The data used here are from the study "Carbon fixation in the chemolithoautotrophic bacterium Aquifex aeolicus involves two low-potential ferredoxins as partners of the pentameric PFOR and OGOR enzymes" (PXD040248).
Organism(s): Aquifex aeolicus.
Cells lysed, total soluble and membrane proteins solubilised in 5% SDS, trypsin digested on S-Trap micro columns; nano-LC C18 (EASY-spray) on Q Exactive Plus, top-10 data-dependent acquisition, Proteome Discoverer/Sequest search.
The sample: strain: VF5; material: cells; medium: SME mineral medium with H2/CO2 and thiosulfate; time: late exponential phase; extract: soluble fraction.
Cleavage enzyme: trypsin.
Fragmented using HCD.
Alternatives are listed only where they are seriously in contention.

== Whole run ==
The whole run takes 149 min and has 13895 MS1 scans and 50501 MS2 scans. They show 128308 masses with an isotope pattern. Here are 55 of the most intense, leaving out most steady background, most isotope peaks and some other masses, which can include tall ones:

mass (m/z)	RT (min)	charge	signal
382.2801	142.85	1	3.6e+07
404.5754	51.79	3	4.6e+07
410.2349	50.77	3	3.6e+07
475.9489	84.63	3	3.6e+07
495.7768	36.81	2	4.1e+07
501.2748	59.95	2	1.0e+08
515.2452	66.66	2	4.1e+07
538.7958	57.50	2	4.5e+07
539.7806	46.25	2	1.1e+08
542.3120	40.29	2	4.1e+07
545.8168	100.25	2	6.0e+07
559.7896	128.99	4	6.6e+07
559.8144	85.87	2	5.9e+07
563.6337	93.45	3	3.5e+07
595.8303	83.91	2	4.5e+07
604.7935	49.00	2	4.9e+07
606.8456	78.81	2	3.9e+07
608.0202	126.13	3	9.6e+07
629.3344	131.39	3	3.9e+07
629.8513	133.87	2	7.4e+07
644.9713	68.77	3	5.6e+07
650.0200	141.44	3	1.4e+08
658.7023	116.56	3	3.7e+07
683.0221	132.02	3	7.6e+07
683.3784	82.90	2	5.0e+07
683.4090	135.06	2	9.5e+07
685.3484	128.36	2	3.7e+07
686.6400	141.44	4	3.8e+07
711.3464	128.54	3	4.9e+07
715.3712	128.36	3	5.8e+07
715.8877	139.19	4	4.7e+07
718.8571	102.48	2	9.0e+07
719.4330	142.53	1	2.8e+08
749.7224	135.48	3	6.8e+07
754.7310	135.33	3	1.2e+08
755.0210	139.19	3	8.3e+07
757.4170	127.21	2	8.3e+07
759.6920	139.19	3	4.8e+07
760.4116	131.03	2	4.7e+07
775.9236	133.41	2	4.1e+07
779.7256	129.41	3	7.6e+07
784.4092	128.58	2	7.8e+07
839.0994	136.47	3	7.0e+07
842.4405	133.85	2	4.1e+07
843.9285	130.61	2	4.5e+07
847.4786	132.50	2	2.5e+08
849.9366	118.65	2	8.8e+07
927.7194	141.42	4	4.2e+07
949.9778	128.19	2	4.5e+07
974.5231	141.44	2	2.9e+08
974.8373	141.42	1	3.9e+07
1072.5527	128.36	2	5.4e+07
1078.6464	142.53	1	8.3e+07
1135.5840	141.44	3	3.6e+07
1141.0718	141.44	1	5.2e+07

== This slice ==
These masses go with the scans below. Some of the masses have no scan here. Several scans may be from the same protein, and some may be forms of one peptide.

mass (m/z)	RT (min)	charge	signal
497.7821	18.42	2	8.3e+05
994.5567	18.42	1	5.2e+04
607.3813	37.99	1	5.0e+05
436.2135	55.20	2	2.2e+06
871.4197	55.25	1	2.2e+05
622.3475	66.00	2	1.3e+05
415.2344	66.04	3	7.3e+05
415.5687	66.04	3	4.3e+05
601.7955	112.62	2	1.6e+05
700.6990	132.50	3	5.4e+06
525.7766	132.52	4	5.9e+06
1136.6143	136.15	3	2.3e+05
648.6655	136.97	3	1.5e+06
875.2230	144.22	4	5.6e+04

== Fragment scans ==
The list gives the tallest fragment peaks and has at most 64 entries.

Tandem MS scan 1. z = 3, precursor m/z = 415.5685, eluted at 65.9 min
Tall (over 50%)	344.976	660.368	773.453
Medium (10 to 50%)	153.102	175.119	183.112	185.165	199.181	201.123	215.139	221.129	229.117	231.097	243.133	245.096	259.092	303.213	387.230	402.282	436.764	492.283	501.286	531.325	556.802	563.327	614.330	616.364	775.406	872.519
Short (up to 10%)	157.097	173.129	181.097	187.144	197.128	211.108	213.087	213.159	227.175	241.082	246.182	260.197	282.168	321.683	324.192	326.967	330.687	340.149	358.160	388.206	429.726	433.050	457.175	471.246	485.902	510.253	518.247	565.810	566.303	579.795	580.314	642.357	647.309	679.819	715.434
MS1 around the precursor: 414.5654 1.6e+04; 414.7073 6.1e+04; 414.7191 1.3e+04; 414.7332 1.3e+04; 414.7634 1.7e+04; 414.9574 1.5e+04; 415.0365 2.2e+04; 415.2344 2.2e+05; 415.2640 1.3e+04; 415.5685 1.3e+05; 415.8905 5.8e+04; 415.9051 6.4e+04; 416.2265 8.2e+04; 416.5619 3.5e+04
Best candidate: LEEVLEEVKR via the M+1 peak (prob. 0.99)
Source protein: Oxaloacetate decarboxylase alpha chain (oadA, O67544)
Ion assignments: 175.119 y1+; 185.165 int VL-CO; 201.123 int EV-CO; 211.108 int EV-H2O; 213.159 int VL; 215.139 a2+; 229.117 int EV; 231.097 int EE-CO; 241.082 int EE-H2O; 243.133 b2+; 259.092 int EE; 303.213 y2+; 321.683 y5-H2O++; 330.687 y5++; 340.149 int EEV-H2O; 358.160 int EEV; 387.230 y6++; 402.282 y3+; 436.764 y7++; 471.246 b4+; 492.283 y8-H2O++; 501.286 y8++; 531.325 y4+; 556.802 y9-H2O++; 565.810 y9++; 642.357 y5-H2O+; 660.368 y5+; 773.453 y6+; 872.519 y7+

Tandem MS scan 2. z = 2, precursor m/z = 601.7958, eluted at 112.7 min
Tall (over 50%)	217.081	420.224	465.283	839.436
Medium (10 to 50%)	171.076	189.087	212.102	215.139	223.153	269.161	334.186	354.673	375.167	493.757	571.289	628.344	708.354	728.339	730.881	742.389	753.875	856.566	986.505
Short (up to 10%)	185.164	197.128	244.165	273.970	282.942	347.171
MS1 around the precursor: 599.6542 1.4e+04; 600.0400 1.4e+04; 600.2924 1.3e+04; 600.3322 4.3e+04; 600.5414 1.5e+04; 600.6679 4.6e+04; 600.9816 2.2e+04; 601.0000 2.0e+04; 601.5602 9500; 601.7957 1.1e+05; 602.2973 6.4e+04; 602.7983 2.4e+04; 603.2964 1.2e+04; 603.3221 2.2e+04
Best candidate: SEFPNYPVHL (prob. 0.99)
Source protein: Oxaloacetate decarboxylase alpha chain (oadA, O67544)
Ion assignments: 189.087 a2+; 197.128 int PV; 212.102 int PN; 217.081 b2+; 269.161 y2+; 334.186 int PVH; 375.167 int PNY; 420.224 y7++; 465.283 y4+; 493.757 y8++; 571.289 int PNYPV; 628.344 y5+; 742.389 y6+; 839.436 y7+; 986.505 y8+

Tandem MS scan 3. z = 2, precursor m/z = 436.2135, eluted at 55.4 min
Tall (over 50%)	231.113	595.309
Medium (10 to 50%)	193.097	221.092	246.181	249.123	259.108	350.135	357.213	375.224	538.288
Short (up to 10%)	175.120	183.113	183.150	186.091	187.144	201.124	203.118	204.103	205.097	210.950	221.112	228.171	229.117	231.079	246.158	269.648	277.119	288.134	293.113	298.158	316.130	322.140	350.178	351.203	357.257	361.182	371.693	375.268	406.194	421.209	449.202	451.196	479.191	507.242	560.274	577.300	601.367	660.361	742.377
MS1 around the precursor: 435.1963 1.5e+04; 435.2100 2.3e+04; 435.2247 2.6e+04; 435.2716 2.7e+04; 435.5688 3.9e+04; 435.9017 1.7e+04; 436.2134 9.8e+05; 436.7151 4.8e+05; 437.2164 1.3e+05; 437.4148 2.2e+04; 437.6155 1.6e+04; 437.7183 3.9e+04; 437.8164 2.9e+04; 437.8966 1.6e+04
Best candidate: EFGYEVK (prob. 0.99)
Source protein: Oxaloacetate decarboxylase alpha chain (oadA, O67544)
Ion assignments: 193.097 int GY-CO; 201.124 int EV-CO; 205.097 int FG; 221.092 int GY; 228.171 y2-H2O+; 229.117 int EV; 246.181 y2+; 249.123 a2+; 259.108 b2-H2O+; 269.648 y4++; 277.119 b2+; 293.113 int YE; 298.158 y5++; 316.130 b3-H2O+; 350.135 int GYE; 357.213 y3-H2O+; 371.693 y6++; 375.224 y3+; 449.202 int GYEV; 479.191 b4-H2O+; 538.288 y4+; 577.300 y5-H2O+; 595.309 y5+; 742.377 y6+

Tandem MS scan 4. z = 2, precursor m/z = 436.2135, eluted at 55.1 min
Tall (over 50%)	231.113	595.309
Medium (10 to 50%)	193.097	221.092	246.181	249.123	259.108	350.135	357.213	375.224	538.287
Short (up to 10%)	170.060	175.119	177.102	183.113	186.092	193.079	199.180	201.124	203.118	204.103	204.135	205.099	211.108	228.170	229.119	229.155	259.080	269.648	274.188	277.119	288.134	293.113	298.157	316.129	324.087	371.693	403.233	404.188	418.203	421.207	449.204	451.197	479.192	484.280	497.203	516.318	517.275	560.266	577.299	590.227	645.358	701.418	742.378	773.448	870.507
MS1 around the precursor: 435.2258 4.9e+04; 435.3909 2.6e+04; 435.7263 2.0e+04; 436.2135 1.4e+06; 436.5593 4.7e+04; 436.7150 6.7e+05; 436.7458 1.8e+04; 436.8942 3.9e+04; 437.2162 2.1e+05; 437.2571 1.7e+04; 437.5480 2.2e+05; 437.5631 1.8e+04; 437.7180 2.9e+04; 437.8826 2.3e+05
The same precursor as scan 3 and at about the same time. The peaks in common include scan 3's y2+, y3+, y4+, y4++, y5+, y5++, y6+ and y6++.
Best candidate: EFGYEVK (prob. 0.99)
Source protein: Oxaloacetate decarboxylase alpha chain (oadA, O67544)
Ion assignments: 177.102 int FG-CO; 193.097 int GY-CO; 201.124 int EV-CO; 205.099 int FG; 211.108 int EV-H2O; 221.092 int GY; 228.170 y2-H2O+; 229.119 int EV; 229.155 y2-NH3+; 246.181 y2+; 249.123 a2+; 259.108 b2-H2O+; 269.648 y4++; 277.119 b2+; 293.113 int YE; 298.157 y5++; 316.129 b3-H2O+; 350.135 int GYE; 357.213 y3-H2O+; 371.693 y6++; 375.224 y3+; 449.204 int GYEV; 479.192 b4-H2O+; 497.203 b4+; 538.287 y4+; 577.299 y5-H2O+; 595.309 y5+; 742.378 y6+

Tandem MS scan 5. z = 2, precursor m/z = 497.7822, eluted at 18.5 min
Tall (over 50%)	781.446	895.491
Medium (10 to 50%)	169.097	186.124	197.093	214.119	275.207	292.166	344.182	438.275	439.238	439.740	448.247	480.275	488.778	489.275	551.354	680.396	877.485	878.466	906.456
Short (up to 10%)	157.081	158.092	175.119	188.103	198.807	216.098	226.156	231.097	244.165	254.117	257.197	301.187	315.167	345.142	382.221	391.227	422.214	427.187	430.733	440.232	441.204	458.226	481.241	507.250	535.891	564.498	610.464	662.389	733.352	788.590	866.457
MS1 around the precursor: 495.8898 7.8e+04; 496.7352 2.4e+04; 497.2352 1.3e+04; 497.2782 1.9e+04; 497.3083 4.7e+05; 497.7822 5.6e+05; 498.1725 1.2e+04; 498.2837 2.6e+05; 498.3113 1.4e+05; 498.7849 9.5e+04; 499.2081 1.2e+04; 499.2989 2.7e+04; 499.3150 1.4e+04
Best candidate: VNTELYKK (prob. 0.99)
Source protein: Oxaloacetate decarboxylase alpha chain (oadA, O67544)
Ion assignments: 186.124 a2+; 188.103 int NT-CO; 197.093 b2-NH3+; 214.119 b2+; 216.098 int NT; 231.097 int TE; 257.197 y2-H2O+; 275.207 y2+; 292.166 int YK; 315.167 b3+; 344.182 int TEL; 345.142 int NTE; 382.221 y6-H2O++; 391.227 y6++; 427.187 b4-NH3+; 438.275 y3+; 439.238 y7-H2O++; 439.740 y7-NH3++; 448.247 y7++; 458.226 int NTEL; 488.778 prec-H2O++; 489.275 prec-NH3++; 551.354 y4+; 662.389 y5-H2O+; 680.396 y5+; 781.446 y6+; 877.485 y7-H2O+; 878.466 y7-NH3+; 895.491 y7+

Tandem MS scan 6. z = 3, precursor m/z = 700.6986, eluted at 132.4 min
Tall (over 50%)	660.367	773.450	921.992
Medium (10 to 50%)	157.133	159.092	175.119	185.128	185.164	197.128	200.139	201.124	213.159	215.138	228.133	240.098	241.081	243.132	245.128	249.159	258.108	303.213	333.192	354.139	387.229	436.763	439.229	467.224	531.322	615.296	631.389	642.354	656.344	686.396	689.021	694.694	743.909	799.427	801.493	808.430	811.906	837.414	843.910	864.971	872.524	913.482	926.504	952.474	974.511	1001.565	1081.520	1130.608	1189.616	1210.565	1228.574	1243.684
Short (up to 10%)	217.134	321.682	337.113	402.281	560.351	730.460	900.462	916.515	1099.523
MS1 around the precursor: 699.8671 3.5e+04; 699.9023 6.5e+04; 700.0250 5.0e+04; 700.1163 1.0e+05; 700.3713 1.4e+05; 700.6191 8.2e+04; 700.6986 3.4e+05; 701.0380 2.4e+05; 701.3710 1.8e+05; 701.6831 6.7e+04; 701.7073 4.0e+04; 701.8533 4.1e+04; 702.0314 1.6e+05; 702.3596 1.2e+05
Best candidate: EQNLEDKLEEVLEEVKR (prob. 0.99)
Source protein: Oxaloacetate decarboxylase alpha chain (oadA, O67544)
Ion assignments: 175.119 y1+; 185.164 int VL-CO; 200.139 int NL-CO; 213.159 int VL; 215.138 int LE-CO; 228.133 int NL; 240.098 b2-H2O+; 241.081 b2-NH3+; 243.132 int LE; 258.108 b2+; 303.213 y2+; 321.682 y5-H2O++; 354.139 b3-H2O+; 387.229 y6++; 402.281 y3+; 436.763 y7++; 467.224 b4-H2O+; 531.322 y4+; 642.354 y5-H2O+; 660.367 y5+; 686.396 y11++; 694.694 prec-H2O+++; 743.909 y12++; 773.450 y6+; 799.427 y13-H2O++; 808.430 y13++; 864.971 y14++; 872.524 y7+; 913.482 y15-NH3++; 921.992 y15++; 952.474 b8-H2O+; 1001.565 y8+; 1081.520 b9-H2O+; 1099.523 b9+; 1130.608 y9+; 1210.565 b10-H2O+; 1228.574 b10+; 1243.684 y10+

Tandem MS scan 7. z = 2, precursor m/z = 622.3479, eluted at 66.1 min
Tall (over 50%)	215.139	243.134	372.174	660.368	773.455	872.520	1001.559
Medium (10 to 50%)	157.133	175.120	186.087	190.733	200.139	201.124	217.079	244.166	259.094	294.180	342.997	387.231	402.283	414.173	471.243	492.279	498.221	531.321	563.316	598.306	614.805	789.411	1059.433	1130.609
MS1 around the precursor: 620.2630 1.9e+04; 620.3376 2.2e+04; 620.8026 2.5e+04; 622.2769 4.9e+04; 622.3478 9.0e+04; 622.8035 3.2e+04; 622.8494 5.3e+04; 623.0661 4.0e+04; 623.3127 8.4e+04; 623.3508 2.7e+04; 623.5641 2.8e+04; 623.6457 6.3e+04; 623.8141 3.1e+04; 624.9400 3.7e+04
Against scan 6, this peptide measures about 856.39 Da lighter. The peaks in common include scan 6's y3+, y4+, y5+, y6+, y6++, y7+, y8+ and y9+. Shifted by that mass: scan 6's b9+ to 243.134 (b2+ here), b10+ to 372.174 (b3+ here).
Best candidate: LEEVLEEVKR (prob. 0.99)
Source protein: Oxaloacetate decarboxylase alpha chain (oadA, O67544)
Ion assignments: 175.120 y1+; 215.139 a2+; 243.134 b2+; 259.094 int EE; 372.174 b3+; 387.231 y6++; 402.283 y3+; 471.243 b4+; 492.279 y8-H2O++; 531.321 y4+; 660.368 y5+; 773.455 y6+; 872.520 y7+; 1001.559 y8+; 1130.609 y9+

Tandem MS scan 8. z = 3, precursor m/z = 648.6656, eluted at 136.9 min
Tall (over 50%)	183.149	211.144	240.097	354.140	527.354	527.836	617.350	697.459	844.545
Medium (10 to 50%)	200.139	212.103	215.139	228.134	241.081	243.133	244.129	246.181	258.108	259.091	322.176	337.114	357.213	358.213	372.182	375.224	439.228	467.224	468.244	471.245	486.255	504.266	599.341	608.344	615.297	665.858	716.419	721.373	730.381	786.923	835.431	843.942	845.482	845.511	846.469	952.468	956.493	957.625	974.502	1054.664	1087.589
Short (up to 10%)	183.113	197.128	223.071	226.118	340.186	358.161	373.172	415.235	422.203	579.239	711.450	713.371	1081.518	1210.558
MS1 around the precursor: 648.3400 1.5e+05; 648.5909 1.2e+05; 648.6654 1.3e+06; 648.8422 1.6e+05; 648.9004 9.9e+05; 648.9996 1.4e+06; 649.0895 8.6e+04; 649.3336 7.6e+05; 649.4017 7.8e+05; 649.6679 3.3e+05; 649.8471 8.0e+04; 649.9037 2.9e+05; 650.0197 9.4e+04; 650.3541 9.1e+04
Relative to scan 6, this peptide measures about 156.10 Da lighter. Recurring here: scan 6's b2+. Moved by the same mass: scan 6's y3+ to 246.181 (y2+ here), y4+ to 375.224 (y3+ here), y5+ to 504.266 (y4+ here), y6+ to 617.350 (y5+ here), y7+ to 716.419 (y6+ here).
Best candidate: EQNLEDKLEEVLEEVK (prob. 0.99)
Source protein: Oxaloacetate decarboxylase alpha chain (oadA, O67544)
Ion assignments: 200.139 int NL-CO; 228.134 int NL; 240.097 b2-H2O+; 241.081 b2-NH3+; 244.129 int DK; 246.181 y2+; 258.108 b2+; 259.091 int EE; 354.140 b3-H2O+; 357.213 y3-H2O+; 358.161 int LED; 373.172 int EDK; 375.224 y3+; 467.224 b4-H2O+; 471.245 int LEEV; 486.255 y4-H2O+; 504.266 y4+; 599.341 y5-H2O+; 608.344 y10++; 617.350 y5+; 665.858 y11++; 716.419 y6+; 721.373 y12-H2O++; 730.381 y12++; 786.923 y13++; 835.431 y14-NH3++; 843.942 y14++; 952.468 b8-H2O+; 956.493 y8-H2O+; 974.502 y8+; 1081.518 b9-H2O+; 1087.589 y9+; 1210.558 b10-H2O+
Likely interfering peptide: ELPLFGIPIAVK (2+), giving 243.133 b2+; 340.186 b3+; 527.354 y5+; 697.459 y7+; 1054.664 y10+

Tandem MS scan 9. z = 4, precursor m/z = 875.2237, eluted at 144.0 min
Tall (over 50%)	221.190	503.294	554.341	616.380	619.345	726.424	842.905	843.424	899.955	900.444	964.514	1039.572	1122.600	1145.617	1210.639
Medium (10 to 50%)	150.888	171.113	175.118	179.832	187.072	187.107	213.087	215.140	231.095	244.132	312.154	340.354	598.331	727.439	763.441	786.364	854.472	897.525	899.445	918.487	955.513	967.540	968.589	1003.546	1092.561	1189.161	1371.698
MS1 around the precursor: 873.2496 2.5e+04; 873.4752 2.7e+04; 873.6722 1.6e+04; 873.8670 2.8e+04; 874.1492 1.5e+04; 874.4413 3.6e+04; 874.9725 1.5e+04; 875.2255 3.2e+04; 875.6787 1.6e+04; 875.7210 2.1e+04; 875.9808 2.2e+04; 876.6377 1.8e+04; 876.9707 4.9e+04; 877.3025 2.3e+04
Best candidate: KYDVLPPYPDVSVLIHQIPGGMISNFISQLR via the M+1 peak (prob. 0.90)
Source protein: Oxaloacetate decarboxylase alpha chain (oadA, O67544)
Ion assignments: 175.118 y1+; 312.154 int PDV; 503.294 y4+; 616.380 y5+; 619.345 b5+; 763.441 y6+; 964.514 y8+; 1003.546 y18-H2O++; 1039.572 b18++; 1210.639 b22++

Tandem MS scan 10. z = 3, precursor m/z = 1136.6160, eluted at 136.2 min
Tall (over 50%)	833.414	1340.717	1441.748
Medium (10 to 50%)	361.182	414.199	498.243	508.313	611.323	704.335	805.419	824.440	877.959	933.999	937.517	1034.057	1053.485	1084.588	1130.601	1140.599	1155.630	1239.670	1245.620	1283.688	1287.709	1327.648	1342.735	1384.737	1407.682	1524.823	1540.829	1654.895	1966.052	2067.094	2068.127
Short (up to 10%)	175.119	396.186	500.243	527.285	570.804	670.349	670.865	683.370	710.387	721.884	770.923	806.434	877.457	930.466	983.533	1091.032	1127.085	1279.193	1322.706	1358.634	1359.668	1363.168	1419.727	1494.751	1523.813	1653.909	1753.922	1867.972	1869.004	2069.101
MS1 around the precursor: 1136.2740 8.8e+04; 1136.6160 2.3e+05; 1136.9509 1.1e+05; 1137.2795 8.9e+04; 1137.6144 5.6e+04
Best candidate: VREDLGYPPLVTPTSQIVGTQAFLNVLHGER via the M+1 peak (prob. 0.90)
Source protein: Oxaloacetate decarboxylase alpha chain (oadA, O67544)
Ion assignments: 175.119 y1+; 361.182 y3+; 414.199 int PTSQ; 498.243 y4+; 500.243 b4+; 508.313 int PPLVT; 527.285 int PTSQI; 570.804 b10++; 611.323 y5+; 670.349 b6+; 670.865 b12++; 710.387 y6+; 770.923 y14++; 805.419 a7+; 806.434 y7-H2O+; 824.440 y7+; 833.414 b7+; 877.457 b16++; 877.959 b16++ iso1; 930.466 b8+; 933.999 b17++; 937.517 y8+; 983.533 b18++; 1034.057 y19++; 1084.588 y9+; 1130.601 prec-NH3+++; 1140.599 b10+; 1155.630 y10+; 1239.670 b11+; 1279.193 y24-NH3++; 1283.688 y11+; 1287.709 y24++; 1322.706 b12-H2O+; 1340.717 b12+; 1384.737 y12+; 1441.748 y13+; 1523.813 b28++; 1540.829 y14+; 1653.909 y15+; 1753.922 b16+; 1869.004 y17+; 1966.052 b18+; 2067.094 y19+

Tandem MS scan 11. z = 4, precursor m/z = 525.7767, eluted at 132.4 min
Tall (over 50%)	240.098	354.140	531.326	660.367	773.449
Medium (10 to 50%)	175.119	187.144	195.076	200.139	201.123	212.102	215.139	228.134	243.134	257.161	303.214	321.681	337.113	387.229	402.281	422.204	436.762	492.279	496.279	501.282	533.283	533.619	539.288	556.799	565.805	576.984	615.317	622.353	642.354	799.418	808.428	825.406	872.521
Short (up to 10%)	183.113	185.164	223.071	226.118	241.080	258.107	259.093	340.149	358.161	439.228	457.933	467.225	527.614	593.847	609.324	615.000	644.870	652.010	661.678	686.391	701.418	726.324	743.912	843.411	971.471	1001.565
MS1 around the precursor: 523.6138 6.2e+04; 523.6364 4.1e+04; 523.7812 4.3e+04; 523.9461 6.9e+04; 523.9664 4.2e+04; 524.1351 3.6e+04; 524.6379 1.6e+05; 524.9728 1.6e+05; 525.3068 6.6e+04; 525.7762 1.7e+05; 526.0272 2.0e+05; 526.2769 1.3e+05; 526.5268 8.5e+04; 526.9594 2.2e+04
The same neutral mass as scan 6, at another charge and at about the same time. Recurring here: scan 6's y6+, y6++, y7+, y7++, y8+, y11++, y12++ and y13++.
Best candidate: EQNLEDKLEEVLEEVKR (prob. 0.99)
Source protein: Oxaloacetate decarboxylase alpha chain (oadA, O67544)
Ion assignments: 175.119 y1+; 200.139 int NL-CO; 215.139 int LE-CO; 228.134 int NL; 240.098 b2-H2O+; 241.080 b2-NH3+; 243.134 int LE; 257.161 y4-H2O++; 258.107 b2+; 259.093 int EE; 303.214 y2+; 321.681 y5-H2O++; 340.149 int LED-H2O; 354.140 b3-H2O+; 358.161 int LED; 387.229 y6++; 402.281 y3+; 436.762 y7++; 457.933 y11+++; 467.225 b4-H2O+; 492.279 y8-H2O++; 496.279 y12+++; 501.282 y8++; 531.326 y4+; 539.288 y13+++; 556.799 y9-H2O++; 565.805 y9++; 576.984 y14+++; 615.000 y15+++; 622.353 y10++; 642.354 y5-H2O+; 660.367 y5+; 686.391 y11++; 743.912 y12++; 773.449 y6+; 799.418 y13-H2O++; 808.428 y13++; 872.521 y7+; 1001.565 y8+

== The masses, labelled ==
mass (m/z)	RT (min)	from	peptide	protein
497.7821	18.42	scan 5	VNTELYKK	oadA
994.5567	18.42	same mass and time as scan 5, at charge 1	VNTELYKK	oadA
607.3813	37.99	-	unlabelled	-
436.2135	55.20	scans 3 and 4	EFGYEVK	oadA
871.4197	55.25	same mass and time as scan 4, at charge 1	EFGYEVK	oadA
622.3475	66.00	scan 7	LEEVLEEVKR	oadA
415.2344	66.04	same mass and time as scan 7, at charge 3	LEEVLEEVKR	oadA
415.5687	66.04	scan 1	LEEVLEEVKR via the M+1 peak	oadA
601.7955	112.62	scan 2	SEFPNYPVHL	oadA
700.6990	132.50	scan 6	EQNLEDKLEEVLEEVKR	oadA
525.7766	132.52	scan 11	EQNLEDKLEEVLEEVKR	oadA
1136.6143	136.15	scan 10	VREDLGYPPLVTPTSQIVGTQAFLNVLHGER via the M+1 peak	oadA
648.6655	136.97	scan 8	EQNLEDKLEEVLEEVK	oadA
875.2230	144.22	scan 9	KYDVLPPYPDVSVLIHQIPGGMISNFISQLR via the M+1 peak	oadA

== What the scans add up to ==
- Scans 1, 2, 3, 4, 5, 6, 7, 8, 9, 10 and 11: 8 peptides of Oxaloacetate decarboxylase alpha chain (oadA, O67544). These scans cover residues 194-203, 252-266 and 280-358 of its 620 residues.